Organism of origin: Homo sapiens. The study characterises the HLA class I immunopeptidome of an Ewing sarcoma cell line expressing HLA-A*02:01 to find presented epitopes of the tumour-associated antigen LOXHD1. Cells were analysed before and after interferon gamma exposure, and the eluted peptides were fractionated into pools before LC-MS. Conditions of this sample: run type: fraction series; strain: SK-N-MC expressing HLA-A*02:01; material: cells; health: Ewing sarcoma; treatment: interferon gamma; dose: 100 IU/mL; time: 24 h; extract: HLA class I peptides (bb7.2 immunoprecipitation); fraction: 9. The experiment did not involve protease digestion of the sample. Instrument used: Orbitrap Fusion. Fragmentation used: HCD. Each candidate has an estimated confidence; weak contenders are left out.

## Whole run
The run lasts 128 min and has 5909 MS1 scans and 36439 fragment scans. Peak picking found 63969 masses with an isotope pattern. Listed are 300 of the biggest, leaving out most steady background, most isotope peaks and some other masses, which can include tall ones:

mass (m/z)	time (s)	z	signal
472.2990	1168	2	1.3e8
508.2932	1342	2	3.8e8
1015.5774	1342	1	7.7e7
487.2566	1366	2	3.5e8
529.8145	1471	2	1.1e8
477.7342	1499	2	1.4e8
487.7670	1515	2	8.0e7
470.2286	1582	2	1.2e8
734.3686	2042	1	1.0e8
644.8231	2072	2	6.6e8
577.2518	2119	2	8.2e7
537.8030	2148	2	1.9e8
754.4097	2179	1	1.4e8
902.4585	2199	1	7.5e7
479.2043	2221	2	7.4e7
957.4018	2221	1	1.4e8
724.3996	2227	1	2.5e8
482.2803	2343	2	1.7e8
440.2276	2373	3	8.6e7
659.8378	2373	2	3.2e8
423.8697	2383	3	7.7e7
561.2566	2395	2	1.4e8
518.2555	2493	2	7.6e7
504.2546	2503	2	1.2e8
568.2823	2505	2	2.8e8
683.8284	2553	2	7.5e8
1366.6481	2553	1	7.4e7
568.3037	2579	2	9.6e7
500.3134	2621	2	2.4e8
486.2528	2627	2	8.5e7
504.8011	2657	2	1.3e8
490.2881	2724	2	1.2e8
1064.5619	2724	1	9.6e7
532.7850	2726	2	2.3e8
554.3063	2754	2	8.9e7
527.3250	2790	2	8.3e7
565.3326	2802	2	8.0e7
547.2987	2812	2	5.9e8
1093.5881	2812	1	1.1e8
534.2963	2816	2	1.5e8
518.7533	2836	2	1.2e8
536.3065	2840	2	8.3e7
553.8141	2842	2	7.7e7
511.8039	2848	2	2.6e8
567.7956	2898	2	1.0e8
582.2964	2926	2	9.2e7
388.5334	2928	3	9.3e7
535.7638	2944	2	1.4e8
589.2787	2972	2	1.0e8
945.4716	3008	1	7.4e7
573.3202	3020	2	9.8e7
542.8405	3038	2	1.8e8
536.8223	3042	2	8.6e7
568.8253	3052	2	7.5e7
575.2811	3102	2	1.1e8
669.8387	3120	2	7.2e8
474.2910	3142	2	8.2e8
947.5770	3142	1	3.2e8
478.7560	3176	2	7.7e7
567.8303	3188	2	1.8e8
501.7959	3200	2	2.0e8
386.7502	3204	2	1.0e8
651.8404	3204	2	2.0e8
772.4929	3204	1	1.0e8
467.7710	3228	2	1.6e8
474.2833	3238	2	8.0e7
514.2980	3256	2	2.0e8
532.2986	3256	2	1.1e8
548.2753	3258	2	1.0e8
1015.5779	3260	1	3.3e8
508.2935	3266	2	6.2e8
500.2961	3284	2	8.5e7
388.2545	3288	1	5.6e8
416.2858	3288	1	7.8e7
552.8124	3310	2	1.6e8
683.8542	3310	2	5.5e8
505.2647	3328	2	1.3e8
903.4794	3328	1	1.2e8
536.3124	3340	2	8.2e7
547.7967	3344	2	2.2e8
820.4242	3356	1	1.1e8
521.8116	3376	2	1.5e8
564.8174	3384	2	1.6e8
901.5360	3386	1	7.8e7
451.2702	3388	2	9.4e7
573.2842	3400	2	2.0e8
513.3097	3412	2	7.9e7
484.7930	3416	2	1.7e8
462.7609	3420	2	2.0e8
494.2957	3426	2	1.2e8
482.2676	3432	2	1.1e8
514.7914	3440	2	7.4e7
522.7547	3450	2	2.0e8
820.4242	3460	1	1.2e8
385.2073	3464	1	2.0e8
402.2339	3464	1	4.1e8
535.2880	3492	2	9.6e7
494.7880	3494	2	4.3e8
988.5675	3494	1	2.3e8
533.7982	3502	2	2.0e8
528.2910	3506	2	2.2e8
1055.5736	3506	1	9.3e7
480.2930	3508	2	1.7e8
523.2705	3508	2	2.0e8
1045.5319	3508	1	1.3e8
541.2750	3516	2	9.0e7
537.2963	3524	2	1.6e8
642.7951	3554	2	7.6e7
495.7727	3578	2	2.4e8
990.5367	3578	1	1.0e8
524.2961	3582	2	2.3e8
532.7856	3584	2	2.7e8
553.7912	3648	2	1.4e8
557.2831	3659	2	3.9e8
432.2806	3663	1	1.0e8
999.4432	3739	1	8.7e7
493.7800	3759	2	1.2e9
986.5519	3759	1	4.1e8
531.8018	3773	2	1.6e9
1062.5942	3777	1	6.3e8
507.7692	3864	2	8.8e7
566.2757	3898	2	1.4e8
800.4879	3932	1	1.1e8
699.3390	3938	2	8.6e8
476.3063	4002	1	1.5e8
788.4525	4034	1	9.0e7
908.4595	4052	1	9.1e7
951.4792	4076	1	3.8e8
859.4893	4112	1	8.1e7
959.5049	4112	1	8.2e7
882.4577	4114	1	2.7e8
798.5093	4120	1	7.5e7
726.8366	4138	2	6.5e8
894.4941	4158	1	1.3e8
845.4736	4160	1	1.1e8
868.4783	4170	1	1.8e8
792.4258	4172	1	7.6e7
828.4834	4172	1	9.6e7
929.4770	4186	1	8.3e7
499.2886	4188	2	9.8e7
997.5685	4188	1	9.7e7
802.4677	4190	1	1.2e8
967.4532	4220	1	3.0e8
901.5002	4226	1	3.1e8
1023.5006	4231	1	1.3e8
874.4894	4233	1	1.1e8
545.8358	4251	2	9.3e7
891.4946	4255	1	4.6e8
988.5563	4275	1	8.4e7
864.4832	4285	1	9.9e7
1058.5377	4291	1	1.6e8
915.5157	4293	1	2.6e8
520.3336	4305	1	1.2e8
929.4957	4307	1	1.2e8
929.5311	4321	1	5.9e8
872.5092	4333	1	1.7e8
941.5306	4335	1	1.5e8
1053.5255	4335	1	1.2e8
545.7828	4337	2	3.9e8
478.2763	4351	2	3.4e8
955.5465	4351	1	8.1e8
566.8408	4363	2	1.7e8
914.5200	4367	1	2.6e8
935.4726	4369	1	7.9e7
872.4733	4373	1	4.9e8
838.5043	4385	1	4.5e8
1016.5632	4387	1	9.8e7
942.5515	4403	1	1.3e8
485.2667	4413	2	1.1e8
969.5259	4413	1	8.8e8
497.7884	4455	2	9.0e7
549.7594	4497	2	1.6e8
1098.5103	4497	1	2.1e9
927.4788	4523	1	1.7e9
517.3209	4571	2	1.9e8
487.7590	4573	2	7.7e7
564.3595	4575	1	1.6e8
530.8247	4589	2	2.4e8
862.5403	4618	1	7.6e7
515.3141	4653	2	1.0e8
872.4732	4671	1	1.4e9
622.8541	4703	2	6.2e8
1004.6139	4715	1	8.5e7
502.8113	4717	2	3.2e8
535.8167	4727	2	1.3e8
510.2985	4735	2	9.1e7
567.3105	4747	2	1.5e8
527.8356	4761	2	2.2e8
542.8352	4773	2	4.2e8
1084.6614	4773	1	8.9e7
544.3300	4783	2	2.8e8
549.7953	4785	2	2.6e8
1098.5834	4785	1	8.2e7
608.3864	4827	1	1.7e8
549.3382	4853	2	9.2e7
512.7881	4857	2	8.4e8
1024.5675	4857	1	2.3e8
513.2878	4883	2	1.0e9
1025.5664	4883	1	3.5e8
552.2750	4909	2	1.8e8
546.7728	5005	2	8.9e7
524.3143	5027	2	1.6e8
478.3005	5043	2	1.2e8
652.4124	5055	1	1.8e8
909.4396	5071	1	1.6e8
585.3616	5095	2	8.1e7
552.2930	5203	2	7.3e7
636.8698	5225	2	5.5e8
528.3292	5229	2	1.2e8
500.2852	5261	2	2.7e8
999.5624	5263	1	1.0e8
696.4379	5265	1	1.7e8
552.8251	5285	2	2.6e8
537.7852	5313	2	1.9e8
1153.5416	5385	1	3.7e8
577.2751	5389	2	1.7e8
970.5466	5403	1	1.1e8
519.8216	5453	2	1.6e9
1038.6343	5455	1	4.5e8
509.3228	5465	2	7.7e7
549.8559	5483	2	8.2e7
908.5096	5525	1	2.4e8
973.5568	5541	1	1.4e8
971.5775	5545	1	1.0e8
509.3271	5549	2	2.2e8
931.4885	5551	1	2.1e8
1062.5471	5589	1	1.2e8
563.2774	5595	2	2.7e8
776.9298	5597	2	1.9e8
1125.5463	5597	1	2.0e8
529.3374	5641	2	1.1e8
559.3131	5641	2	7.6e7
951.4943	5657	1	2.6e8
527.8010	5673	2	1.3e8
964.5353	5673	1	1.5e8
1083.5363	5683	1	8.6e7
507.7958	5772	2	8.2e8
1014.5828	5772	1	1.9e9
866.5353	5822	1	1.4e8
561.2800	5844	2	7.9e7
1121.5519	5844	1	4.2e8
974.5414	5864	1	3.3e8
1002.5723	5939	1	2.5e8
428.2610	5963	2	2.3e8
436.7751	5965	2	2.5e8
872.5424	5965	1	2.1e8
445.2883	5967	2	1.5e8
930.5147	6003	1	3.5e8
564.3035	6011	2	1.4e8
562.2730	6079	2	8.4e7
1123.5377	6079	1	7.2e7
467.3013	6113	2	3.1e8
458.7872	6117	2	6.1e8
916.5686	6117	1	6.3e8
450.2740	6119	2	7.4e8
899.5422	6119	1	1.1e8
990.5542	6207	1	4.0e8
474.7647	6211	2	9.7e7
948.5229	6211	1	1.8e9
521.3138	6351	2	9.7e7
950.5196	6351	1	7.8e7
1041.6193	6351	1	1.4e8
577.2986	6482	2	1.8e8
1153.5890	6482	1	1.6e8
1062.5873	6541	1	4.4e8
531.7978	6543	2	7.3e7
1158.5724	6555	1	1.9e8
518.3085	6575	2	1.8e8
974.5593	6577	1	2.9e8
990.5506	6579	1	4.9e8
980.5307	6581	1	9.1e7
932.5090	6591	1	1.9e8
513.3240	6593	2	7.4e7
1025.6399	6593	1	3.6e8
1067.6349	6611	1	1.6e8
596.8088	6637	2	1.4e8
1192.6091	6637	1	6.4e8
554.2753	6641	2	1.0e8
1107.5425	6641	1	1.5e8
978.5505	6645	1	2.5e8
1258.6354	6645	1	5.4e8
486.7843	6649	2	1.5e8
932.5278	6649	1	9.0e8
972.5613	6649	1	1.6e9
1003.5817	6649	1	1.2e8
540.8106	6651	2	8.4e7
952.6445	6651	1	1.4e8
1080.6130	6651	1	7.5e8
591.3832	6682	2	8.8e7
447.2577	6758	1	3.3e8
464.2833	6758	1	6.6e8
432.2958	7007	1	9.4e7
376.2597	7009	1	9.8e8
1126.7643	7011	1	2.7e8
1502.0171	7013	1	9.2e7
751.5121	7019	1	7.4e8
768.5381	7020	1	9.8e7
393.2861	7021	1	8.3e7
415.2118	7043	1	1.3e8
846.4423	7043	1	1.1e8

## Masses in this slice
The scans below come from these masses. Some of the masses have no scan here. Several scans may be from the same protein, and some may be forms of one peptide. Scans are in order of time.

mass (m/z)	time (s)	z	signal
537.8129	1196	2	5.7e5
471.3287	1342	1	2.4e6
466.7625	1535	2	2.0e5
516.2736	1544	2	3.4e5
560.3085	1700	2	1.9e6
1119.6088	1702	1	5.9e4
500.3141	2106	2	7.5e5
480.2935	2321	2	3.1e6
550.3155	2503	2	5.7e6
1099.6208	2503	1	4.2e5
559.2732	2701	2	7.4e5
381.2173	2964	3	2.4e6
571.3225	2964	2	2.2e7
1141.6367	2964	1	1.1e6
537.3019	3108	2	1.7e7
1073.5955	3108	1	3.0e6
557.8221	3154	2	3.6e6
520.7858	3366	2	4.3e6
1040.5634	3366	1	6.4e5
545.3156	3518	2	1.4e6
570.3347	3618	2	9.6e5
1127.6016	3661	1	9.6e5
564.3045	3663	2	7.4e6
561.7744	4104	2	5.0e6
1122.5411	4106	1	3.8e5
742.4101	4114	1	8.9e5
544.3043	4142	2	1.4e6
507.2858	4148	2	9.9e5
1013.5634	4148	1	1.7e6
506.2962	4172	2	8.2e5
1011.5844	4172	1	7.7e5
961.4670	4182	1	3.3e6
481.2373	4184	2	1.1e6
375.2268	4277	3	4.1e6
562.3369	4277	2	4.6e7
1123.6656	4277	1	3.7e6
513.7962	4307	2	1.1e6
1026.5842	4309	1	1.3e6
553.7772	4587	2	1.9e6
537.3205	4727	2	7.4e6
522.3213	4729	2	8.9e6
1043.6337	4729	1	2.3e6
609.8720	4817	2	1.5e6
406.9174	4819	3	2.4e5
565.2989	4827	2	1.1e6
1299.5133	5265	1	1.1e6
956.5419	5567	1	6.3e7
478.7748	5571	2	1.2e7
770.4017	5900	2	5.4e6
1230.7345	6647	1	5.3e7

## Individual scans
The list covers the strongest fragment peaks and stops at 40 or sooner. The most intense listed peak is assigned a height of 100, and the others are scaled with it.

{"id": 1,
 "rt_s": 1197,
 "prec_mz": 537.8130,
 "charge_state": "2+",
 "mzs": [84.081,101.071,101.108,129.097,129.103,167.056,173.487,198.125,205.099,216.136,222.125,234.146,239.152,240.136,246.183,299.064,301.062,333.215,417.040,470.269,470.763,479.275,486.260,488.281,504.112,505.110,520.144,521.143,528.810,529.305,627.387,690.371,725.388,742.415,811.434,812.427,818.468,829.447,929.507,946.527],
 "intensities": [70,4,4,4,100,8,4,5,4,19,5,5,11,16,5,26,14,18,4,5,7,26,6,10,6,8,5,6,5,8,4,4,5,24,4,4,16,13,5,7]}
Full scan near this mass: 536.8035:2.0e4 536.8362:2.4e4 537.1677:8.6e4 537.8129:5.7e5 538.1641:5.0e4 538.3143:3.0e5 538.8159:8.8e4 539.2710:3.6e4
Marked peaks: 84.081 is immonium K-NH3; 101.071 is immonium Q; 101.108 is a1; 239.152 is b2-H2O; 240.136 is b2-NH3; 246.183 is y2; 333.215 is y3; 470.269 is b8-H2O²⁺; 470.763 is b8-NH3²⁺; 479.275 is b8²⁺; 486.260 is KELD internal; 528.810 is precursor-H2O²⁺; 529.305 is precursor-NH3²⁺; 627.387 is b5; 690.371 is y6; 725.388 is b6-NH3; 742.415 is b6; 811.434 is b7-H2O; 812.427 is b7-NH3; 818.468 is y7; 829.447 is b7; 929.507 is y8-NH3; 946.527 is y8
Peptide call: KQKELDSKV
How sure: secure
Could also be: -

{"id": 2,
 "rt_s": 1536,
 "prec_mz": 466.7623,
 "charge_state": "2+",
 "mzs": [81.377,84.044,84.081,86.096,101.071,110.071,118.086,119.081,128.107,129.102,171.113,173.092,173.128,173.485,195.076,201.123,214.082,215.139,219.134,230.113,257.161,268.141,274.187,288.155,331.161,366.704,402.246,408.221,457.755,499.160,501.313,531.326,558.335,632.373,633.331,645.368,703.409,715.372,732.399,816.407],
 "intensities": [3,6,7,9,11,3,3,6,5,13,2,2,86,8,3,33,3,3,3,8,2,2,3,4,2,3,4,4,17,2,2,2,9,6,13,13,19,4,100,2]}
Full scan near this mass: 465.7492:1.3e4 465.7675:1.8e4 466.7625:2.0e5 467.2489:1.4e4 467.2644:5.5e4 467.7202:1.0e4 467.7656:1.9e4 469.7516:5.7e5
Marked peaks: 84.044 is immonium Q-NH3; 101.071 is immonium Q; 118.086 is y1; 173.128 is a2; 201.123 is b2; 257.161 is y2-NH3; 274.187 is y2; 288.155 is b3; 331.161 is VSSG internal; 366.704 is y7²⁺; 402.246 is y3; 408.221 is b8²⁺; 457.755 is precursor-H2O²⁺; 501.313 is y4; 558.335 is y5; 645.368 is y6; 715.372 is y7-NH3; 732.399 is y7
Peptide call: TVSSGVQRV
How sure: secure
Could also be: -

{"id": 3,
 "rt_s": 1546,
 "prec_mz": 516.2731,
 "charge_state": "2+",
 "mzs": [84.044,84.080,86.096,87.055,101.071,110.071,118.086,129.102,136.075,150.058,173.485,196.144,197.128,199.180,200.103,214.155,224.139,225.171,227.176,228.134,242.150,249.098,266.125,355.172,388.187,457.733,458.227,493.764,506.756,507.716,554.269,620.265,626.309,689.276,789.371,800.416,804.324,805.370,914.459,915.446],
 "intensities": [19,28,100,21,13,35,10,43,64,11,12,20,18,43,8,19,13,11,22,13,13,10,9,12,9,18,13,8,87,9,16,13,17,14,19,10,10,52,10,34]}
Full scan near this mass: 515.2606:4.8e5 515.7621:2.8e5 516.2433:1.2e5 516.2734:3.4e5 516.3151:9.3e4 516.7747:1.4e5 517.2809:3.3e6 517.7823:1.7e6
Marked peaks: 84.044 is immonium E-H2O; 84.080 is immonium K-NH3; 86.096 is immonium L/I; 87.055 is immonium N; 118.086 is y1; 199.180 is a2; 227.176 is b2; 457.733 is b8²⁺; 800.416 is b7; 805.370 is y7; 914.459 is b8
Peptide call: IIKESDNNV
How sure: probable
Could also be: -

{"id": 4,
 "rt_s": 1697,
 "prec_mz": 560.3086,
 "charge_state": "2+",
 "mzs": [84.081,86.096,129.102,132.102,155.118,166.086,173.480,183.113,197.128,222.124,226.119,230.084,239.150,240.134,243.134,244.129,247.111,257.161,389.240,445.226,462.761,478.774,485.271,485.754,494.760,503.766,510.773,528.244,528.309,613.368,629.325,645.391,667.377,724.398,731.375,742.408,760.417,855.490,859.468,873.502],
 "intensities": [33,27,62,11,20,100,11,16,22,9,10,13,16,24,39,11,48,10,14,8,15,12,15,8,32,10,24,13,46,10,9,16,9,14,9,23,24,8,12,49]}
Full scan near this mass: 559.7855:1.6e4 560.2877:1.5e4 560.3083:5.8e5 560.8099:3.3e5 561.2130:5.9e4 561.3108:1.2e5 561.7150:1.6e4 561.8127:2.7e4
Marked peaks: 84.081 is immonium K-NH3; 86.096 is immonium L/I; 132.102 is y1; 183.113 is b2-CH4SO; 243.134 is y2-H2O; 247.111 is b2; 389.240 is y3; 478.774 is y8-CH4SO²⁺; 485.271 is LDKQ internal; 485.754 is b8-H2O²⁺; 494.760 is b8²⁺; 510.773 is y8²⁺; 528.309 is precursor-CH4SO²⁺; 645.391 is y5; 667.377 is b6-CH4SO; 731.375 is b6; 742.408 is y6-H2O; 760.417 is y6; 855.490 is y7-H2O; 859.468 is b7; 873.502 is y7
Peptide call: VM(ox)LDKQKEL
How sure: secure
Could also be: -

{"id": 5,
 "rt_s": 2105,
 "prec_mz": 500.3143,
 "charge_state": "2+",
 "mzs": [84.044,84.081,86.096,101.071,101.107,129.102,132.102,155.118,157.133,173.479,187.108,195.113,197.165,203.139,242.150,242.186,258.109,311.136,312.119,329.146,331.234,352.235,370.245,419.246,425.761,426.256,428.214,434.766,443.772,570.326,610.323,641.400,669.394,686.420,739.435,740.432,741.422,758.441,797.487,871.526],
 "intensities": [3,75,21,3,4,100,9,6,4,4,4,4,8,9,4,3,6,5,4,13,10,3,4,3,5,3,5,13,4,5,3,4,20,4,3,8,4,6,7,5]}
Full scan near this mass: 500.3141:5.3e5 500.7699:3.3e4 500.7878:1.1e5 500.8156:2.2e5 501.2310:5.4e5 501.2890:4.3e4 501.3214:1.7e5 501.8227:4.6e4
Marked peaks: 84.044 is immonium E-H2O; 84.081 is immonium K-NH3; 86.096 is immonium L/I; 101.071 is immonium Q; 101.107 is a1; 132.102 is y1; 203.139 is y2; 242.186 is b2; 311.136 is QEA-H2O internal; 329.146 is QEA internal; 331.234 is y3; 352.235 is b3-H2O; 370.245 is b3; 425.761 is b8-H2O²⁺; 426.256 is b8-NH3²⁺; 428.214 is QEAV internal; 434.766 is b8²⁺; 570.326 is b5; 641.400 is a6; 669.394 is b6; 740.432 is y7-H2O; 758.441 is y7; 797.487 is b7; 871.526 is y8
Peptide call: KIQEAVKAL
How sure: secure
Could also be: -

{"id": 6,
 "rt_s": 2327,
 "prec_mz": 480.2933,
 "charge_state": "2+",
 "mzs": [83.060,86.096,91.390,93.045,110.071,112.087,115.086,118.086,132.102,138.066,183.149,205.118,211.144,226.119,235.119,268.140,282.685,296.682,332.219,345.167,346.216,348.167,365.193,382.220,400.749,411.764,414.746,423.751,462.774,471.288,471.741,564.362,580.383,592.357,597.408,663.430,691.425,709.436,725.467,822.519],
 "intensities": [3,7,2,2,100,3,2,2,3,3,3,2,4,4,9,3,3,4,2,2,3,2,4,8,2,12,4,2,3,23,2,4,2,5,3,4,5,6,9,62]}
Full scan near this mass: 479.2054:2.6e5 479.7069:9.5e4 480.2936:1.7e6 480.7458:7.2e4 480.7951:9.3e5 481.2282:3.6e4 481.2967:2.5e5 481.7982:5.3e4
Marked peaks: 86.096 is immonium L/I; 110.071 is immonium H; 112.087 is immonium R-NH3; 132.102 is y1; 183.149 is PL-CO internal; 211.144 is PL internal; 226.119 is PQ internal; 235.119 is b2; 345.167 is b3-H2O; 382.220 is PQR internal; 411.764 is y7²⁺; 414.746 is b7²⁺; 471.288 is precursor-H2O²⁺; 580.383 is y5-NH3; 592.357 is PQRPL internal; 597.408 is y5; 691.425 is PQRPLV internal; 725.467 is y6; 822.519 is y7
Peptide call: HPQRPLVL
How sure: favoured
Could also be: -

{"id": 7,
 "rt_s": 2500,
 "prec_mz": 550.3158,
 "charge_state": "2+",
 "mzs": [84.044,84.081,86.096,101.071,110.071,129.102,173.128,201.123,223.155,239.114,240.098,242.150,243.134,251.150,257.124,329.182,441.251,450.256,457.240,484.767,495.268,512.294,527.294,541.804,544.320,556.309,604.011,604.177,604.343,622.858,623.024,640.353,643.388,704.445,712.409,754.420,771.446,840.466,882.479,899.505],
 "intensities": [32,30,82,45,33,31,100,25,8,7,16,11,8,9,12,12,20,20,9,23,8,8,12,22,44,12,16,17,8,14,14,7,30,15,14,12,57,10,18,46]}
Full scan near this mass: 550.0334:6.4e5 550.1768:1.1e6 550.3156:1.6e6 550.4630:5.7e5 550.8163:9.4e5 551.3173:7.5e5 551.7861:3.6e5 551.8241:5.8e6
Marked peaks: 84.044 is immonium Q-NH3; 86.096 is immonium L/I; 101.071 is immonium Q; 173.128 is a2; 201.123 is b2; 242.150 is y2-H2O; 243.134 is y2-NH3; 257.124 is QQ internal; 329.182 is b3; 450.256 is y7²⁺; 457.240 is b4; 484.767 is b8²⁺; 512.294 is QQVR internal; 527.294 is y4-NH3; 541.804 is precursor-NH3²⁺; 544.320 is y4; 556.309 is b5; 643.388 is y5; 712.409 is b6; 754.420 is y6-NH3; 771.446 is y6; 840.466 is b7; 882.479 is y7-NH3; 899.505 is y7
Peptide call: SLQQVRQQL
How sure: secure
Could also be: -

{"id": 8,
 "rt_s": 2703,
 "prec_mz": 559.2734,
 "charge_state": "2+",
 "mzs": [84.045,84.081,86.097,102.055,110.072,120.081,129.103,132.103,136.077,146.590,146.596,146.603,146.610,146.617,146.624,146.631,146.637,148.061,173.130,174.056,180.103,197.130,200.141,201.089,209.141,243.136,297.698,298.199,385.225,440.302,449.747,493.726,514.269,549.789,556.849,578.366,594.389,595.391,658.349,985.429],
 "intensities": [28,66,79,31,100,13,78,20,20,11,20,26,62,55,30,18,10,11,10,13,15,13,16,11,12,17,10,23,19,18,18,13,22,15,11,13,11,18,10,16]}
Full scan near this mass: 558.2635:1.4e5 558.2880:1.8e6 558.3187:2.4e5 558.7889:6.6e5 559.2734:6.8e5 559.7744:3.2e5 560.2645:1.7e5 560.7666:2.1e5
Marked peaks: none made
Peptide call: unassigned

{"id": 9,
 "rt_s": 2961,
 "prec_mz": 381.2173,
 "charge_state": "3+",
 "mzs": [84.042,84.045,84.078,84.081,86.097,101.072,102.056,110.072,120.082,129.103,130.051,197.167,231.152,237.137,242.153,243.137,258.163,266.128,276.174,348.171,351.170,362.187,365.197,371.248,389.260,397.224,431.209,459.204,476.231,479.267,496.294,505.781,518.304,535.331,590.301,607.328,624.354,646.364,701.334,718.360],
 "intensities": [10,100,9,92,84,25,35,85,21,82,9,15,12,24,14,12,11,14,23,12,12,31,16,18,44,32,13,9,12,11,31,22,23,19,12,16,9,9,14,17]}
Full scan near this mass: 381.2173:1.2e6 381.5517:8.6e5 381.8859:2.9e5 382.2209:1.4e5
Marked peaks: 84.045 is immonium E-H2O; 84.081 is immonium K-NH3; 86.097 is immonium L/I; 101.072 is immonium Q; 102.056 is immonium E; 110.072 is immonium H; 120.082 is immonium F; 237.137 is VH internal; 242.153 is y2-H2O; 243.137 is y2-NH3; 258.163 is b2-H2O; 266.128 is HQ internal; 276.174 is b2; 365.197 is QVH internal; 371.248 is b3-H2O; 389.260 is b3; 397.224 is y3; 479.267 is y4-NH3; 496.294 is y4; 505.781 is b8²⁺; 518.304 is b4; 607.328 is y5-NH3; 624.354 is y5; 646.364 is b5
Peptide call: KFLEQVHQL
How sure: secure
Could also be: -

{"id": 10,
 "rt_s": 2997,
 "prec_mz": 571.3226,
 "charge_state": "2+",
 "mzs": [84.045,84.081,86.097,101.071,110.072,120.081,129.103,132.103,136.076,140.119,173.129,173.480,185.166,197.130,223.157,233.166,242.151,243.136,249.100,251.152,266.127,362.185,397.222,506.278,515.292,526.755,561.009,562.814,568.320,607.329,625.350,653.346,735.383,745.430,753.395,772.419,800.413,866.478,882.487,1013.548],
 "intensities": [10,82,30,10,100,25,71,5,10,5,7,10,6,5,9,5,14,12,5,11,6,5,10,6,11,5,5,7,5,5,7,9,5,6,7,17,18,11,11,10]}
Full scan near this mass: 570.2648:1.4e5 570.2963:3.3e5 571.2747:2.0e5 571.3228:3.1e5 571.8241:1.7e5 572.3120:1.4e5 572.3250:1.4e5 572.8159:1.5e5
Marked peaks: 84.045 is immonium E-H2O; 84.081 is immonium K-NH3; 86.097 is immonium L/I; 101.071 is immonium Q; 110.072 is immonium H; 120.081 is immonium F; 132.103 is y1; 242.151 is y2-H2O; 243.136 is y2-NH3; 266.127 is HQ internal; 397.222 is y3; 562.814 is precursor-NH3²⁺; 607.329 is y5-NH3; 735.383 is y6-H2O; 745.430 is b6; 753.395 is y6; 866.478 is y7; 882.487 is b7; 1013.548 is y8
Peptide call: KFLEQVHQL
How sure: secure
Could also be: -

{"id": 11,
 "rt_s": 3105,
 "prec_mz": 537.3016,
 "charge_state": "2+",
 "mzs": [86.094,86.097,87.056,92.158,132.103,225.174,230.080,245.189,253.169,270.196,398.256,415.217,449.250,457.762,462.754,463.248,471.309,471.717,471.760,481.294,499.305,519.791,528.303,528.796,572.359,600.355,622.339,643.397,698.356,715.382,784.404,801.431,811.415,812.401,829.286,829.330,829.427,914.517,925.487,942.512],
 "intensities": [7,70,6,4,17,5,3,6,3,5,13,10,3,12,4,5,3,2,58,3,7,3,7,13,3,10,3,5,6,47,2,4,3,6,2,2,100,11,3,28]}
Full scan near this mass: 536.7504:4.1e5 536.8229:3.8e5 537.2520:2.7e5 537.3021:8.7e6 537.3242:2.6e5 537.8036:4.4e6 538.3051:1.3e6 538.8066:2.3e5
Marked peaks: 86.097 is immonium L/I; 87.056 is immonium N; 132.103 is y1; 230.080 is DN internal; 245.189 is y2; 253.169 is b2-NH3; 270.196 is b2; 398.256 is b3; 415.217 is b7²⁺; 462.754 is b8-H2O²⁺; 463.248 is b8-NH3²⁺; 471.309 is a4; 471.760 is b8²⁺; 481.294 is b4-H2O; 499.305 is b4; 528.303 is precursor-H2O²⁺; 528.796 is precursor-NH3²⁺; 572.359 is a5; 600.355 is b5; 698.356 is b6-NH3; 715.382 is b6; 801.431 is a7; 811.415 is b7-H2O; 812.401 is b7-NH3; 829.427 is b7; 914.517 is a8; 925.487 is b8-NH3; 942.512 is b8
Peptide call: RLQTTDNLL
How sure: secure
Could also be: -

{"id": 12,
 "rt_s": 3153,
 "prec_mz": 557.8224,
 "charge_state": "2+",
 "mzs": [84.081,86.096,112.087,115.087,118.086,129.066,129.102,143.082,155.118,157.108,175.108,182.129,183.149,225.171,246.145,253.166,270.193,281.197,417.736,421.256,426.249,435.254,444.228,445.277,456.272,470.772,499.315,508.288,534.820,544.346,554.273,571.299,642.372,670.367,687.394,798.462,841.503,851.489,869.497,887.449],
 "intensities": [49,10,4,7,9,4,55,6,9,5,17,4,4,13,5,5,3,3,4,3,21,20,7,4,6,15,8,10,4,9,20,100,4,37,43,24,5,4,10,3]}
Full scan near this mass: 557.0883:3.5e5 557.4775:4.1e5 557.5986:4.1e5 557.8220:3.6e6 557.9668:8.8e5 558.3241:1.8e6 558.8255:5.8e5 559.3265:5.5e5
Marked peaks: 84.081 is immonium K-NH3; 86.096 is immonium L/I; 112.087 is immonium R-NH3; 115.087 is AA-CO internal; 118.086 is y1; 129.066 is AG internal; 143.082 is AA internal; 175.108 is y2; 246.145 is y3; 253.166 is b2-NH3; 270.193 is b2; 426.249 is b7-H2O²⁺; 435.254 is b7²⁺; 445.277 is y5; 456.272 is b3; 470.772 is b8²⁺; 544.346 is y6; 554.273 is b4-NH3; 571.299 is b4; 642.372 is a5; 670.367 is b5; 798.462 is b6; 841.503 is a7; 851.489 is b7-H2O; 869.497 is b7
Peptide call: RIWDVKAAGV
How sure: secure
Could also be: -

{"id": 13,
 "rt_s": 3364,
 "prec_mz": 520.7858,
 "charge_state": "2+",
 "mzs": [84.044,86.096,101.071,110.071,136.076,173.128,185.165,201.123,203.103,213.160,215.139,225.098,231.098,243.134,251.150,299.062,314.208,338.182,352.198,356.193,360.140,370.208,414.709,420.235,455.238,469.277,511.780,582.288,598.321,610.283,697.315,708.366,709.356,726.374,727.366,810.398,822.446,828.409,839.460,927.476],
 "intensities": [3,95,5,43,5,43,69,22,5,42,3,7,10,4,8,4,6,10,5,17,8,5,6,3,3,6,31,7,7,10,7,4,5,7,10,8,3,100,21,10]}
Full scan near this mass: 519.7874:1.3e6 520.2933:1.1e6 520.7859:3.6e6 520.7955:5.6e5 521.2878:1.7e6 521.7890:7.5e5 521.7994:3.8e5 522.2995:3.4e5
Marked peaks: 84.044 is immonium E-H2O; 86.096 is immonium L/I; 110.071 is immonium H; 185.165 is a2; 201.123 is y2-H2O; 203.103 is TE-CO internal; 213.160 is b2; 215.139 is EL-CO internal; 225.098 is HS internal; 231.098 is TE internal; 243.134 is EL internal; 251.150 is LH internal; 314.208 is b3; 338.182 is y3-H2O; 356.193 is y3; 360.140 is TEE internal; 414.709 is y7²⁺; 455.238 is b8²⁺; 469.277 is y4; 511.780 is precursor-H2O²⁺; 598.321 is y5; 709.356 is y6-H2O; 727.366 is y6; 810.398 is y7-H2O; 828.409 is y7; 927.476 is y8
Peptide call: IVTEELHSL
How sure: secure
Could also be: -

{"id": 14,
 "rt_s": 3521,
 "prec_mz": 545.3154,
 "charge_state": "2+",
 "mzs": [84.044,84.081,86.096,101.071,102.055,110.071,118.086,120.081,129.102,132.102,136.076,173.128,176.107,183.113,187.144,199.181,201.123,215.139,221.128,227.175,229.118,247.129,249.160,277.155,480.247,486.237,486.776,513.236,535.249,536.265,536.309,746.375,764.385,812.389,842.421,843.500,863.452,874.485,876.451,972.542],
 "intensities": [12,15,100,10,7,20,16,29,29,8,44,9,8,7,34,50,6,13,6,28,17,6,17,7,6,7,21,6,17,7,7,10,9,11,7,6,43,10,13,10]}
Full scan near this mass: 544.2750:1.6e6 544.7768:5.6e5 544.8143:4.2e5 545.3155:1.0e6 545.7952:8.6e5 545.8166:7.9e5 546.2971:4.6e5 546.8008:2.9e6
Marked peaks: 84.044 is immonium E-H2O; 84.081 is immonium K-NH3; 86.096 is immonium L/I; 102.055 is immonium E; 118.086 is y1; 199.181 is a2; 227.175 is b2; 229.118 is y2-H2O; 247.129 is y2; 486.776 is b8²⁺; 536.309 is precursor-H2O²⁺; 746.375 is y6-H2O; 764.385 is y6; 843.500 is b7; 863.452 is y7; 972.542 is b8
Peptide call: LIVEKM(ox)LEV
How sure: secure
Could also be: -

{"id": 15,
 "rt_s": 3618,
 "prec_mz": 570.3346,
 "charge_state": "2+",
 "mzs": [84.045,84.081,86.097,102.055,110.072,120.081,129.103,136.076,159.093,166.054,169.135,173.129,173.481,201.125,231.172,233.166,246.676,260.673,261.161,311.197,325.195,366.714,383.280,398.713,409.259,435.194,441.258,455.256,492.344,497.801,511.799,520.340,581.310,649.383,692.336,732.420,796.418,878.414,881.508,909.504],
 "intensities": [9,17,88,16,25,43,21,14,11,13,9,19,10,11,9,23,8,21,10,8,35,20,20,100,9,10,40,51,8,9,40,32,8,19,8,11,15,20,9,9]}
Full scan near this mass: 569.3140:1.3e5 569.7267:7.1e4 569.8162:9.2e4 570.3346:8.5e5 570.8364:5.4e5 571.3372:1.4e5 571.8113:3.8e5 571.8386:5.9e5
Marked peaks: 84.045 is immonium E-H2O; 86.097 is immonium L/I; 102.055 is immonium E; 110.072 is immonium H; 231.172 is y2; 260.673 is b4²⁺; 325.195 is b5²⁺; 383.280 is b3; 398.713 is b6²⁺; 455.256 is b7²⁺; 492.344 is a4; 511.799 is b8²⁺; 520.340 is b4; 649.383 is b5; 732.420 is b6-CH4SO; 796.418 is b6; 881.508 is a7; 909.504 is b7
Peptide call: RLLHEM(ox)ILV
How sure: secure
Could also be: -

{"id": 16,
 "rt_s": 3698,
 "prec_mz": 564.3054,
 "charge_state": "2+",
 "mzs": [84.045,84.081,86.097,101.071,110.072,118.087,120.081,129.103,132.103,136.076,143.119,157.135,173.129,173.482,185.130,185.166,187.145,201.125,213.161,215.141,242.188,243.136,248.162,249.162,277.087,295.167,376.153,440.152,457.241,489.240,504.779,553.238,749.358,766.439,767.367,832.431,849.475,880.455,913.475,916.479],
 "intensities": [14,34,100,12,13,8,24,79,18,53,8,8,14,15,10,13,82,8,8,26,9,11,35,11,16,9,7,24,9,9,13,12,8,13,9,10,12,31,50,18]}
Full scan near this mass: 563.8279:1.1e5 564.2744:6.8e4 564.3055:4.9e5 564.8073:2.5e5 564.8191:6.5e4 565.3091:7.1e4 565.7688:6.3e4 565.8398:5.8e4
Marked peaks: 84.045 is immonium E-H2O; 84.081 is immonium K-NH3; 86.097 is immonium L/I; 136.076 is immonium Y; 187.145 is a2; 215.141 is b2; 242.188 is IK internal; 248.162 is y2; 277.087 is M(ox)E internal; 440.152 is M(ox)EY internal; 457.241 is y7²⁺; 504.779 is b8²⁺; 553.238 is LM(ox)EY internal; 749.358 is b6-H2O; 766.439 is y6; 767.367 is b6; 849.475 is y7-CH4SO; 880.455 is b7; 913.475 is y7
Peptide call: TLM(ox)EYLIKT
How sure: secure
Could also be: -

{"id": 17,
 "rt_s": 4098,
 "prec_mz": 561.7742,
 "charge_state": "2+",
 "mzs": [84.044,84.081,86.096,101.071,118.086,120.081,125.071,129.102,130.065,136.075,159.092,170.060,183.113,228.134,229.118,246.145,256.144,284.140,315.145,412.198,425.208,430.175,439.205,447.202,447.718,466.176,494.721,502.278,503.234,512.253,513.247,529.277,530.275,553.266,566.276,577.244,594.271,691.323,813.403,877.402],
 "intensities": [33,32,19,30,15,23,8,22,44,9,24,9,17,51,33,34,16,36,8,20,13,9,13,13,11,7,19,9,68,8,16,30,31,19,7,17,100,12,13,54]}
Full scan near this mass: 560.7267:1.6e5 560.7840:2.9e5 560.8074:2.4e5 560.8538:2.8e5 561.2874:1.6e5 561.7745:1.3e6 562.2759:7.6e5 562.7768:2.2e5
Marked peaks: 84.044 is immonium Q-NH3; 84.081 is immonium K-NH3; 101.071 is immonium Q; 118.086 is y1; 120.081 is immonium F; 159.092 is immonium W; 228.134 is y2-H2O; 229.118 is y2-NH3; 246.145 is y2; 256.144 is PW-CO internal; 284.140 is PW internal; 315.145 is b3-H2O; 412.198 is PWQ internal; 430.175 is b4-NH3; 439.205 is b7²⁺; 447.202 is b4; 466.176 is M(ox)GNF internal; 494.721 is b8-NH3²⁺; 503.234 is b8²⁺; 512.253 is y4-NH3; 529.277 is y4; 530.275 is b5-CH4SO; 553.266 is precursor-NH3²⁺; 566.276 is a5; 577.244 is b5-NH3; 594.271 is b5; 691.323 is b6; 813.403 is b7-CH4SO; 877.402 is b7
Peptide call: KM(ox)GNFPWQV
How sure: secure
Could also be: -

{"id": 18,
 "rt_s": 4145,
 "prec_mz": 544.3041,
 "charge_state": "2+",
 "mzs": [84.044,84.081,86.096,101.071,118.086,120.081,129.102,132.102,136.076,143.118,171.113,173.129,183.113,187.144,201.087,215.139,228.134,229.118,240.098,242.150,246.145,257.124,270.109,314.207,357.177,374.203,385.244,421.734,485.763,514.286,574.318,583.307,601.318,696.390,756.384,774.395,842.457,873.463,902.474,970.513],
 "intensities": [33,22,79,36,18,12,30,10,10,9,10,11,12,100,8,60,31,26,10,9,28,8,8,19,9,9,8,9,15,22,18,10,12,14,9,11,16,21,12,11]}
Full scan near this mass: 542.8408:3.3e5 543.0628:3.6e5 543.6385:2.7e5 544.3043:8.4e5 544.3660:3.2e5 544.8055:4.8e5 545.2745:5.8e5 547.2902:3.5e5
Marked peaks: 84.044 is immonium E-H2O; 86.096 is immonium L/I; 101.071 is immonium Q; 118.086 is y1; 143.118 is VA-CO internal; 171.113 is VA internal; 187.144 is a2; 201.087 is AE internal; 215.139 is b2; 228.134 is y2-H2O; 229.118 is y2-NH3; 242.150 is LQ internal; 246.145 is y2; 257.124 is QQ internal; 314.207 is b3; 357.177 is y3-NH3; 374.203 is y3; 385.244 is b4; 514.286 is b5; 574.318 is y5; 583.307 is b6-H2O; 601.318 is b6; 696.390 is b7-H2O; 756.384 is y7-H2O; 774.395 is y7; 842.457 is b8; 873.463 is y8; 970.513 is b9
Peptide call: TIVAESLQQV
How sure: secure
Could also be: -

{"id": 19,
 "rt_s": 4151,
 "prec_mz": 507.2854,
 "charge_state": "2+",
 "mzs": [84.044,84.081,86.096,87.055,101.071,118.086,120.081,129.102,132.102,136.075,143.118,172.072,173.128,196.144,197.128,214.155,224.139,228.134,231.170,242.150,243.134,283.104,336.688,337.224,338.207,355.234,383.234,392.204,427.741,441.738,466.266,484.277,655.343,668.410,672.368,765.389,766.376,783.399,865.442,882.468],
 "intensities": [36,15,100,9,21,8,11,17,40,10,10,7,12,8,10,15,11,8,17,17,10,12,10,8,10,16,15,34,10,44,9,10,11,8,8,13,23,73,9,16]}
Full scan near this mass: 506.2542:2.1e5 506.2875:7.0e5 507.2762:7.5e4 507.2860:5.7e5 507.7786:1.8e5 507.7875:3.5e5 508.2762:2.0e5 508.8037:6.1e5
Marked peaks: 84.044 is immonium E-H2O; 86.096 is immonium L/I; 87.055 is immonium N; 101.071 is a1; 132.102 is y1; 172.072 is GN internal; 214.155 is a2; 224.139 is b2-H2O; 228.134 is QV internal; 231.170 is y2; 242.150 is b2; 243.134 is IE internal; 337.224 is b3-H2O; 338.207 is b3-NH3; 355.234 is b3; 466.266 is b4-H2O; 484.277 is b4; 655.343 is b6; 765.389 is b7-H2O; 766.376 is b7-NH3; 783.399 is b7; 865.442 is b8-NH3; 882.468 is b8
Peptide call: QLIEGNQVL
How sure: secure
Could also be: -

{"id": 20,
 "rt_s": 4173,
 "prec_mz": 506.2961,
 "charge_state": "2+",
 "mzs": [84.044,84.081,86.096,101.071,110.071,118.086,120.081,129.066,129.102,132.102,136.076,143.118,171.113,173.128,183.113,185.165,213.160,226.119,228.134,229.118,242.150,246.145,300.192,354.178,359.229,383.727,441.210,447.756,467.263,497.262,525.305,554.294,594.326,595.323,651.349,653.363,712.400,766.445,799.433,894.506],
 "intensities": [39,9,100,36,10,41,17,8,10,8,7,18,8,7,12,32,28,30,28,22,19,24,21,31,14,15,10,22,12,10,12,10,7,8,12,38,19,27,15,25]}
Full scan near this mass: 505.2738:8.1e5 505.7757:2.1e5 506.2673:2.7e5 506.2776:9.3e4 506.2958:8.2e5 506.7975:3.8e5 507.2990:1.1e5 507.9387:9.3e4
Marked peaks: 84.044 is immonium Q-NH3; 86.096 is immonium L/I; 101.071 is immonium Q; 118.086 is y1; 185.165 is a2; 213.160 is b2; 226.119 is PQ internal; 228.134 is y2-H2O; 229.118 is y2-NH3; 242.150 is QL internal; 246.145 is y2; 300.192 is b3; 354.178 is PQQ internal; 359.229 is y3; 441.210 is SPQQ internal; 467.263 is PQQL internal; 525.305 is b5; 595.323 is PQQLQ internal; 653.363 is b6; 712.400 is y6; 766.445 is b7; 799.433 is y7; 894.506 is b8
Peptide call: VLSPQQLQV
How sure: secure
Could also be: -

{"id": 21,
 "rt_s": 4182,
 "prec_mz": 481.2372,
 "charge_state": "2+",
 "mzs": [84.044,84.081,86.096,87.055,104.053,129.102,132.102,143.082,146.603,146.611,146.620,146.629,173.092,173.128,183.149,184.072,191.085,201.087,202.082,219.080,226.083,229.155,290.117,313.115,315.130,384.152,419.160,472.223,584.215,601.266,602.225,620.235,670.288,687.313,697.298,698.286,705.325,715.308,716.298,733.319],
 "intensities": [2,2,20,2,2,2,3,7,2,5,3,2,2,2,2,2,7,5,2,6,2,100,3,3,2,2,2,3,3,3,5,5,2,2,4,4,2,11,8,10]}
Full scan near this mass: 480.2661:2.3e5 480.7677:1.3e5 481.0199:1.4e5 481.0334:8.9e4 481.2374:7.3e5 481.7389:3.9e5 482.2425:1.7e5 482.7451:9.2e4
Marked peaks: 84.044 is immonium E-H2O; 86.096 is immonium L/I; 87.055 is immonium N; 104.053 is immonium M; 132.102 is y1; 173.092 is AE-CO internal; 184.072 is NS-H2O internal; 191.085 is a2; 201.087 is AE internal; 202.082 is NS internal; 219.080 is b2; 229.155 is y2; 290.117 is b3; 315.130 is AEN internal; 419.160 is b4; 602.225 is b6-H2O; 620.235 is b6; 705.325 is a7; 715.308 is b7-H2O; 716.298 is b7-NH3; 733.319 is b7
Peptide call: SMAENSIPL
How sure: secure
Could also be: -

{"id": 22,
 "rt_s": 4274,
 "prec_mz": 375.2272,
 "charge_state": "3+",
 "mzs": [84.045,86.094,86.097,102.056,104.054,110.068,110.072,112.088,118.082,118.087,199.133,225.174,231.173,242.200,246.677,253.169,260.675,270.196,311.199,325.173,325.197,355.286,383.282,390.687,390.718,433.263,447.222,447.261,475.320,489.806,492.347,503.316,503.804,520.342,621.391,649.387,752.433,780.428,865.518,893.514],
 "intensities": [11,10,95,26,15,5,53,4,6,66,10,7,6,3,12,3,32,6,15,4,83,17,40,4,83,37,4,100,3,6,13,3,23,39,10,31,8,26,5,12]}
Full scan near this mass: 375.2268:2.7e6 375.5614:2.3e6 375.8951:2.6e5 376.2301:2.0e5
Relative to scan 15, the neutral mass is about 15.99 Da lighter. The peaks in common include that scan's b3, b4, b4²⁺, b5, b5²⁺ and y2. Shifted by that mass, divided by the ion's charge: that scan's b6 to 780.428, b6²⁺ to 390.718, b7 to 893.514, b7²⁺ to 447.261, b8²⁺ to 503.804.
Marked peaks: 84.045 is immonium E-H2O; 86.097 is immonium L/I; 102.056 is immonium E; 104.054 is immonium M; 110.072 is immonium H; 112.088 is immonium R-NH3; 118.087 is y1; 231.173 is y2; 242.200 is a2; 253.169 is b2-NH3; 260.675 is b4²⁺; 270.196 is b2; 325.197 is b5²⁺; 355.286 is a3; 383.282 is b3; 390.718 is b6²⁺; 447.261 is b7²⁺; 492.347 is a4; 503.316 is b4-NH3; 503.804 is b8²⁺; 520.342 is b4; 621.391 is a5; 649.387 is b5; 752.433 is a6; 780.428 is b6; 865.518 is a7; 893.514 is b7
Peptide call: RLLHEMILV
How sure: secure
Could also be: -

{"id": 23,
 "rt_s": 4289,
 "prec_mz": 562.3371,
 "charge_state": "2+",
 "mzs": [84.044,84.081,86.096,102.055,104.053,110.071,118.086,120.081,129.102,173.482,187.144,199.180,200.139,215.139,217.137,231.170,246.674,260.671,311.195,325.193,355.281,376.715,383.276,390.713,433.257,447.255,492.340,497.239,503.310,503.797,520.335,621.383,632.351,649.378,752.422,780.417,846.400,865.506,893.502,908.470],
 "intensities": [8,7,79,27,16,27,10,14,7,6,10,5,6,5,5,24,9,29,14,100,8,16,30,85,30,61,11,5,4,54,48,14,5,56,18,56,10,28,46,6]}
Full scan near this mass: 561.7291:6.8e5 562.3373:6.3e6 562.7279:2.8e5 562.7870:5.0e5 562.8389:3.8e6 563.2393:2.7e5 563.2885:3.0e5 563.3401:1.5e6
Same neutral mass as scan 22, in a different charge state and at about the same time. The peaks in common include scan 22's b5²⁺, b6, b6²⁺, b7, b7²⁺, b8²⁺, y1 and y2.
Marked peaks: 84.044 is immonium E-H2O; 86.096 is immonium L/I; 102.055 is immonium E; 104.053 is immonium M; 110.071 is immonium H; 118.086 is y1; 231.170 is y2; 260.671 is b4²⁺; 325.193 is b5²⁺; 355.281 is a3; 383.276 is b3; 390.713 is b6²⁺; 447.255 is b7²⁺; 492.340 is a4; 503.310 is b4-NH3; 503.797 is b8²⁺; 520.335 is b4; 621.383 is a5; 632.351 is b5-NH3; 649.378 is b5; 752.422 is a6; 780.417 is b6; 865.506 is a7; 893.502 is b7
Peptide call: RLLHEMILV
How sure: secure
Could also be: -

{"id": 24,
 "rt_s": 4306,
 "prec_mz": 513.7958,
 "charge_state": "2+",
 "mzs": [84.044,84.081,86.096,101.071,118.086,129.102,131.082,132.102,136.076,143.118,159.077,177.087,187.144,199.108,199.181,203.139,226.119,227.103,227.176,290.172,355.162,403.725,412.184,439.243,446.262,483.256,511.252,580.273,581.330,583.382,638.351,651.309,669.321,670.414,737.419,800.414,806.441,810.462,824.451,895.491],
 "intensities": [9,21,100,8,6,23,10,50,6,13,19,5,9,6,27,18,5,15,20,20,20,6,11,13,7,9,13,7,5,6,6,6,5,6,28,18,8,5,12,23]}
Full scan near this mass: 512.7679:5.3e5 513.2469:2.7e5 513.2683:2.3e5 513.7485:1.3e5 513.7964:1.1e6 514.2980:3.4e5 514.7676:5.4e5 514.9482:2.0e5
Marked peaks: 84.044 is immonium E-H2O; 86.096 is immonium L/I; 101.071 is immonium Q; 131.082 is SA-CO internal; 132.102 is y1; 159.077 is SA internal; 199.108 is PE-CO internal; 199.181 is a2; 203.139 is y2; 227.103 is PE internal; 227.176 is b2; 290.172 is y3; 355.162 is PEQ internal; 412.184 is PEQG internal; 446.262 is y5; 511.252 is PEQGV internal; 581.330 is b5; 638.351 is b6; 737.419 is b7; 800.414 is y8; 806.441 is b8-H2O; 824.451 is b8; 895.491 is b9
Peptide call: ILPEQGVSAL
How sure: secure
Could also be: -

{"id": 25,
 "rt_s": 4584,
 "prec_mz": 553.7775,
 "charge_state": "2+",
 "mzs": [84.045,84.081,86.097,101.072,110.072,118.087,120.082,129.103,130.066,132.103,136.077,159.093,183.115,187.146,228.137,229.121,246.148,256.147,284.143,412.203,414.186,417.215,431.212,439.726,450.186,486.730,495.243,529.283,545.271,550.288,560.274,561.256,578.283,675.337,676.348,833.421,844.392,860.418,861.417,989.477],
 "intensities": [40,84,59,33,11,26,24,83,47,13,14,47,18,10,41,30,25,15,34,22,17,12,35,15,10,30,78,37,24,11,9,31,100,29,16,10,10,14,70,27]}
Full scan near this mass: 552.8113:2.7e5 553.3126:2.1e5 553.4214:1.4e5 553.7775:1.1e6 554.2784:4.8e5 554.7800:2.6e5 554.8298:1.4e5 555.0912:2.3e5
Relative to scan 17, this peptide measures about 15.99 Da lighter. Shared peaks include scan 17's y1, y2 and y4. Moved by the same mass, divided by the ion's charge: scan 17's b4 to 431.212, b5 to 578.283, b6 to 675.337, b7 to 861.417, b8²⁺ to 495.243.
Marked peaks: 84.045 is immonium Q-NH3; 84.081 is immonium K-NH3; 101.072 is immonium Q; 118.087 is y1; 120.082 is immonium F; 159.093 is immonium W; 228.137 is y2-H2O; 229.121 is y2-NH3; 246.148 is y2; 256.147 is PW-CO internal; 284.143 is PW internal; 412.203 is PWQ internal; 414.186 is b4-NH3; 431.212 is b4; 450.186 is MGNF internal; 486.730 is b8-NH3²⁺; 495.243 is b8²⁺; 529.283 is y4; 545.271 is precursor-NH3²⁺; 550.288 is a5; 560.274 is b5-H2O; 561.256 is b5-NH3; 578.283 is b5; 675.337 is b6; 676.348 is y5; 833.421 is a7; 844.392 is b7-NH3; 861.417 is b7; 989.477 is b8
Peptide call: KMGNFPWQV
How sure: secure
Could also be: -

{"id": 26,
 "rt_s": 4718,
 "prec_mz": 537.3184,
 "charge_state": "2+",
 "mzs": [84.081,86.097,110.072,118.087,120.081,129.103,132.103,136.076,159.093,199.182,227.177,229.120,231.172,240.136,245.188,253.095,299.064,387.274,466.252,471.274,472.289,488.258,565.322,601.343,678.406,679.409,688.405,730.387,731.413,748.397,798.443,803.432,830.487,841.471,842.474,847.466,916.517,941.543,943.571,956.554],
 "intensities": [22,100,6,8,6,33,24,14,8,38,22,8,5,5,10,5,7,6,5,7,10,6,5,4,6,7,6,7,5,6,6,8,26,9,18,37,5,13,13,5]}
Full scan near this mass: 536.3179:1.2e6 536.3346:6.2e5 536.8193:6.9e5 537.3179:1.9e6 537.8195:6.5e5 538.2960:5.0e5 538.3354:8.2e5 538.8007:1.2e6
Against scan 14, the neutral mass is about 15.99 Da lighter. Recurring here: scan 14's b2 and y1. Moved by the same mass: scan 14's b8 to 956.554, y6 to 748.397, y7 to 847.466.
Marked peaks: 84.081 is immonium K-NH3; 86.097 is immonium L/I; 118.087 is y1; 199.182 is a2; 227.177 is b2; 229.120 is y2-H2O; 488.258 is VEKM internal; 601.343 is y5-H2O; 730.387 is y6-H2O; 748.397 is y6; 847.466 is y7; 956.554 is b8
Peptide call: LIVEKMLEV
How sure: probable
Could also be: -

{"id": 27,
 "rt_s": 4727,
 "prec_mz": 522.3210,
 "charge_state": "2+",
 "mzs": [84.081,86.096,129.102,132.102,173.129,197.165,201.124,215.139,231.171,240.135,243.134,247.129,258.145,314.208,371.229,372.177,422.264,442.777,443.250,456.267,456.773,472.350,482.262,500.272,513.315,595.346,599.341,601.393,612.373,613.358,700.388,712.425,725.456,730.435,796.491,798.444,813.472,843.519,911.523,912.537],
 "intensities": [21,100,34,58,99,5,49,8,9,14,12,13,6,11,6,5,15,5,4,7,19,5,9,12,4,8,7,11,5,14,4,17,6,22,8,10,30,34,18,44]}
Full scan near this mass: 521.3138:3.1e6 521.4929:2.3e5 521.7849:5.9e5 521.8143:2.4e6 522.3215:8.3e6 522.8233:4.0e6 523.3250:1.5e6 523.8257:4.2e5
Marked peaks: 84.081 is immonium K-NH3; 86.096 is immonium L/I; 132.102 is y1; 173.129 is a2; 201.124 is b2; 215.139 is LE-CO internal; 231.171 is y2; 240.135 is EK-H2O internal; 243.134 is LE internal; 258.145 is EK internal; 314.208 is b3; 371.229 is EKL internal; 372.177 is LEE internal; 422.264 is y7²⁺; 443.250 is b4; 456.773 is b8²⁺; 472.350 is y4; 500.272 is LEEK internal; 513.315 is precursor-H2O²⁺; 601.393 is y5; 700.388 is b6; 712.425 is y6-H2O; 730.435 is y6; 813.472 is b7; 843.519 is y7; 912.537 is b8
Peptide call: SLLEEKLVL
How sure: secure
Could also be: -
Looks chimeric with: KLLQEIADL, 2+, precursor 521.81. Ions: 247.129 is y2; 612.373 is b5; 725.456 is b6; 796.491 is b7; 911.523 is b8

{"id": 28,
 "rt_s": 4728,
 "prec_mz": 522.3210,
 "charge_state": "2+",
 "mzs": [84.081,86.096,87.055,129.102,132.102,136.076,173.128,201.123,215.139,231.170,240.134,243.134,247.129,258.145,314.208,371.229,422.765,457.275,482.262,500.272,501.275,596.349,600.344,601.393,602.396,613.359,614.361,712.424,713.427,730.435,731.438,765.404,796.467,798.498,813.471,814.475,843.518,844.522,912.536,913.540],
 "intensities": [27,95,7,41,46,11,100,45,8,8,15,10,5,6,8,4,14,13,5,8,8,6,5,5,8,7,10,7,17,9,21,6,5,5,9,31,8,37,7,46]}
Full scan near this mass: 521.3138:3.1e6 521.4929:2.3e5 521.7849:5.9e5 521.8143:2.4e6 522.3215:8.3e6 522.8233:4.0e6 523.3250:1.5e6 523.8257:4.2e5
Same precursor as scan 27 and at about the same time. Shared peaks include that scan's b3, b7, b8, y1, y2, y5, y6 and y7.
Marked peaks: 84.081 is immonium K-NH3; 86.096 is immonium L/I; 132.102 is y1; 173.128 is a2; 201.123 is b2; 215.139 is LE-CO internal; 231.170 is y2; 240.134 is EK-H2O internal; 243.134 is LE internal; 258.145 is EK internal; 314.208 is b3; 371.229 is EKL internal; 500.272 is LEEK internal; 601.393 is y5; 712.424 is y6-H2O; 730.435 is y6; 813.471 is b7; 843.518 is y7; 912.536 is b8
Peptide call: SLLEEKLVL
How sure: secure
Could also be: -

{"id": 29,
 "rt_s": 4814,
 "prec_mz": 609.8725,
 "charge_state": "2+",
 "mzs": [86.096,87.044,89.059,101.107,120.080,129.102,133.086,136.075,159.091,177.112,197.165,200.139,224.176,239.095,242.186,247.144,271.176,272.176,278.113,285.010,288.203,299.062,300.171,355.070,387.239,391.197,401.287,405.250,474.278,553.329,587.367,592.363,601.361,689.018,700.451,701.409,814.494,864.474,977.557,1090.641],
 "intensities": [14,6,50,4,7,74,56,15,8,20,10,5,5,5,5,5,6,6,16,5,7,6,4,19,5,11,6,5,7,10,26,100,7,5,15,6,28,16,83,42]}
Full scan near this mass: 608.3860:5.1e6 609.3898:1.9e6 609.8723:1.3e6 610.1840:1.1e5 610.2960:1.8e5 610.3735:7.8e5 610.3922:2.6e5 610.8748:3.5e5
Marked peaks: 86.096 is immonium L/I; 101.107 is a1; 136.075 is immonium Y; 159.091 is immonium W; 224.176 is b2-H2O; 242.186 is b2; 271.176 is y2-NH3; 288.203 is y2; 387.239 is b3-H2O; 391.197 is LYN internal; 401.287 is y3; 405.250 is b3; 587.367 is y4; 601.361 is precursor-NH3²⁺; 700.451 is y5; 814.494 is y6; 977.557 is y7; 1090.641 is y8
Peptide call: KLYNIWIRL
How sure: secure
Could also be: -

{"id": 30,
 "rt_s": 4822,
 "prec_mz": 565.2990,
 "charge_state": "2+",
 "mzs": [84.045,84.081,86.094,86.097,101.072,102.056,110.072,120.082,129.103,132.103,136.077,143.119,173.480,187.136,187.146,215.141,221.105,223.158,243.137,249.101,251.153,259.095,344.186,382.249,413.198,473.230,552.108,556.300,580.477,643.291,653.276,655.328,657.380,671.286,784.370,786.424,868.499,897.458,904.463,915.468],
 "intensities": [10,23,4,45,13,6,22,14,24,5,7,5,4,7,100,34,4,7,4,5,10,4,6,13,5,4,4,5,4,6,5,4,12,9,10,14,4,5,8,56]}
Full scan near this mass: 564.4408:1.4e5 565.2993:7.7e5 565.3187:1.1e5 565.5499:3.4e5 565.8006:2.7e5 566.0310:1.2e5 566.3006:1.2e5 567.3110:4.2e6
Marked peaks: 84.045 is immonium E-H2O; 86.097 is immonium L/I; 101.072 is immonium Q; 102.056 is immonium E; 110.072 is immonium H; 120.082 is immonium F; 132.103 is y1; 187.146 is a2; 215.141 is b2; 223.158 is HL-CO internal; 243.137 is LE internal; 251.153 is HL internal; 259.095 is EE internal; 344.186 is b3; 382.249 is y3; 413.198 is FQH internal; 473.230 is b4; 556.300 is precursor-H2O²⁺; 657.380 is y5; 786.424 is y6; 897.458 is y7-H2O; 915.468 is y7
Peptide call: TLEEFQHLL
How sure: secure
Could also be: -

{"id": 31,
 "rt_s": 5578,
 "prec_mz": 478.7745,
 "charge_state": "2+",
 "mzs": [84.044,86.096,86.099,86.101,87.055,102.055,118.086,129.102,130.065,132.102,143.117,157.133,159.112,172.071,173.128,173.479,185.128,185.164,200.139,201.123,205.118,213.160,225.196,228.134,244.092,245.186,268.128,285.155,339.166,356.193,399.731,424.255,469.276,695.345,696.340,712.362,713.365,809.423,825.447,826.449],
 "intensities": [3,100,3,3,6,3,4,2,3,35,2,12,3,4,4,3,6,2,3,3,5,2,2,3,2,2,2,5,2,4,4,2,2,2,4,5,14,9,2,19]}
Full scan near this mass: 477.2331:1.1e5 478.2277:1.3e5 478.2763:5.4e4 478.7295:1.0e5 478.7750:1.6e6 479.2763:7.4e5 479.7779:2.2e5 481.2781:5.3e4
Marked peaks: 84.044 is immonium E-H2O; 86.096 is immonium L/I; 87.055 is immonium N; 102.055 is immonium E; 132.102 is y1; 157.133 is a2; 172.071 is NG internal; 185.128 is b2; 200.139 is LN-CO internal; 228.134 is LN internal; 244.092 is EN internal; 245.186 is y2; 285.155 is LNG internal; 339.166 is b4-NH3; 356.193 is b4; 469.276 is b5; 712.362 is b7; 825.447 is b8
Peptide call: ALNGLENIL
How sure: secure
Could also be: -

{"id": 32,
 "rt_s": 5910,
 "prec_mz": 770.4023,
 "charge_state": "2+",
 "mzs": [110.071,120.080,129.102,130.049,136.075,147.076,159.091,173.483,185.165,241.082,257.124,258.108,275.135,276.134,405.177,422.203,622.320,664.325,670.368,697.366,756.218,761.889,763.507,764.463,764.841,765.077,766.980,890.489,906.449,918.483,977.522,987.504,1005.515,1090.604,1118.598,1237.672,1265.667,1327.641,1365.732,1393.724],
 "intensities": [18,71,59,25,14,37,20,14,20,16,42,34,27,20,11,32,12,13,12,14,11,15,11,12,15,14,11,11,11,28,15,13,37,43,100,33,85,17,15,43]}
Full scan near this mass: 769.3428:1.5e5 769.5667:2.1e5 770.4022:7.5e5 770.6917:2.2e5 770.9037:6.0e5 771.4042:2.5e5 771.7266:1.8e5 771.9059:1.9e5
Marked peaks: 120.080 is immonium F; 130.049 is y1-NH3; 147.076 is y1; 159.091 is immonium W; 185.165 is a2; 257.124 is y2-H2O; 258.108 is y2-NH3; 275.135 is y2; 276.134 is FQ internal; 405.177 is y3-NH3; 422.203 is y3; 622.320 is y5; 664.325 is y10²⁺; 670.368 is b5; 697.366 is b11²⁺; 761.889 is precursor-NH3²⁺; 890.489 is a7; 918.483 is b7; 977.522 is a8; 987.504 is b8-H2O; 1005.515 is b8; 1090.604 is a9; 1118.598 is b9; 1237.672 is a10; 1265.667 is b10; 1327.641 is y10; 1365.732 is a11; 1393.724 is b11
Peptide call: VLWDRTFSLFQQ
How sure: secure
Could also be: -

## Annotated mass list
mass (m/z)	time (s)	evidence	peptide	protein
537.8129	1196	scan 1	KQKELDSKV	STAT1
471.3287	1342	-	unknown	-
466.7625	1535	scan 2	TVSSGVQRV	CLASP2
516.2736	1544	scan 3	IIKESDNNV	COPB1
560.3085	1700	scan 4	VM(ox)LDKQKEL	STAT1
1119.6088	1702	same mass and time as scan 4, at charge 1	VM(ox)LDKQKEL	STAT1
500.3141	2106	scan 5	KIQEAVKAL	POLR1A
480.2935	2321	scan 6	HPQRPLVL (uncertain)	STAT1 (or a close relative), if the peptide is right
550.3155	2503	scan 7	SLQQVRQQL	STAT1
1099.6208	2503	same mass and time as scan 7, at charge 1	SLQQVRQQL	STAT1
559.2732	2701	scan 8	unknown	-
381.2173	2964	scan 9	KFLEQVHQL	STAT1
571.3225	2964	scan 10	KFLEQVHQL	STAT1
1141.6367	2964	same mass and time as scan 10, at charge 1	KFLEQVHQL	STAT1
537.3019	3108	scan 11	RLQTTDNLL	STAT1
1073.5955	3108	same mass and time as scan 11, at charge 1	RLQTTDNLL	STAT1
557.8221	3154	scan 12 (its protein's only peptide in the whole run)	RIWDVKAAGV	PEX7 (rests on one peptide)
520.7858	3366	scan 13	IVTEELHSL	STAT1
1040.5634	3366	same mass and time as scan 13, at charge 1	IVTEELHSL	STAT1
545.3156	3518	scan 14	LIVEKM(ox)LEV	COPB1
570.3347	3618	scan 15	RLLHEM(ox)ILV	COPB1
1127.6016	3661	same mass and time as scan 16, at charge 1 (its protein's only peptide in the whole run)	TLM(ox)EYLIKT	EPN1 (rests on one peptide)
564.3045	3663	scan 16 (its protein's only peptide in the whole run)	TLM(ox)EYLIKT	EPN1 (rests on one peptide)
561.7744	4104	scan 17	KM(ox)GNFPWQV	C1R
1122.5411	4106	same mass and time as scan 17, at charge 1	KM(ox)GNFPWQV	C1R
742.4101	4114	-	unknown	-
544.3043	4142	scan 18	TIVAESLQQV	STAT1
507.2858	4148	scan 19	QLIEGNQVL	C1R
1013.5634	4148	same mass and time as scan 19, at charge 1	QLIEGNQVL	C1R
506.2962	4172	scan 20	VLSPQQLQV	FOXP1
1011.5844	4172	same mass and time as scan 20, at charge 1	VLSPQQLQV	FOXP1
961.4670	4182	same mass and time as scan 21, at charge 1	SMAENSIPL	FOXP1
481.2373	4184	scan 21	SMAENSIPL	FOXP1
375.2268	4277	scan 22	RLLHEMILV	COPB1
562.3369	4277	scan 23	RLLHEMILV	COPB1
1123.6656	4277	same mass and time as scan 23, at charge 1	RLLHEMILV	COPB1
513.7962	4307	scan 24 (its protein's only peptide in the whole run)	ILPEQGVSAL	TRIM3 (rests on one peptide)
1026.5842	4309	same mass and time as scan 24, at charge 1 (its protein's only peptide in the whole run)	ILPEQGVSAL	TRIM3 (rests on one peptide)
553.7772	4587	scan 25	KMGNFPWQV	C1R
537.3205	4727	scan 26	LIVEKMLEV	COPB1
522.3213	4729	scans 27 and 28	SLLEEKLVL	BOD1L1
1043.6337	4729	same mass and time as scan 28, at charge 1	SLLEEKLVL	BOD1L1
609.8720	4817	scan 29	KLYNIWIRL	POLR1A
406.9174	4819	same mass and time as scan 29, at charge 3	KLYNIWIRL	POLR1A
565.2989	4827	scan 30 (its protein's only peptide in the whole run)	TLEEFQHLL	XPNPEP3 (rests on one peptide)
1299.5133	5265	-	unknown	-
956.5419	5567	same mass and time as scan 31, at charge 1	ALNGLENIL	KPNA6 (or a close relative)
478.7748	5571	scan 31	ALNGLENIL	KPNA6 (or a close relative)
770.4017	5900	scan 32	VLWDRTFSLFQQ	STAT1
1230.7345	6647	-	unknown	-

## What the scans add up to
- Scans 1, 4, 7, 9, 10, 11, 13, 18 and 32: 8 peptides of Signal transducer and activator of transcription 1-alpha/beta (STAT1, P42224). These scans cover residues 13-21, 134-146, 264-277, 300-311, 425-433 and 716-724 of its 750 residues. Scan 6 may belong here too.
- Scans 3, 14, 15, 22, 23 and 26: 3 peptides of Coatomer subunit beta (COPB1, P53618). These scans cover residues 93-101, 289-297 and 437-445 of its 953 residues.
- Scans 5 and 29: 2 peptides of DNA-directed RNA polymerase I subunit RPA1 (POLR1A, O95602). These scans cover residues 386-394 and 1095-1103 of its 1720 residues.
- Scans 17, 19 and 25: 2 peptides of Complement C1r subcomponent (C1R, P00736). These scans cover residues 343-351 and 471-479 of its 705 residues.
- Scans 20 and 21: 2 peptides of Forkhead box protein P1 (FOXP1, Q9H334). These scans cover residues 120-128 and 576-584 of its 677 residues.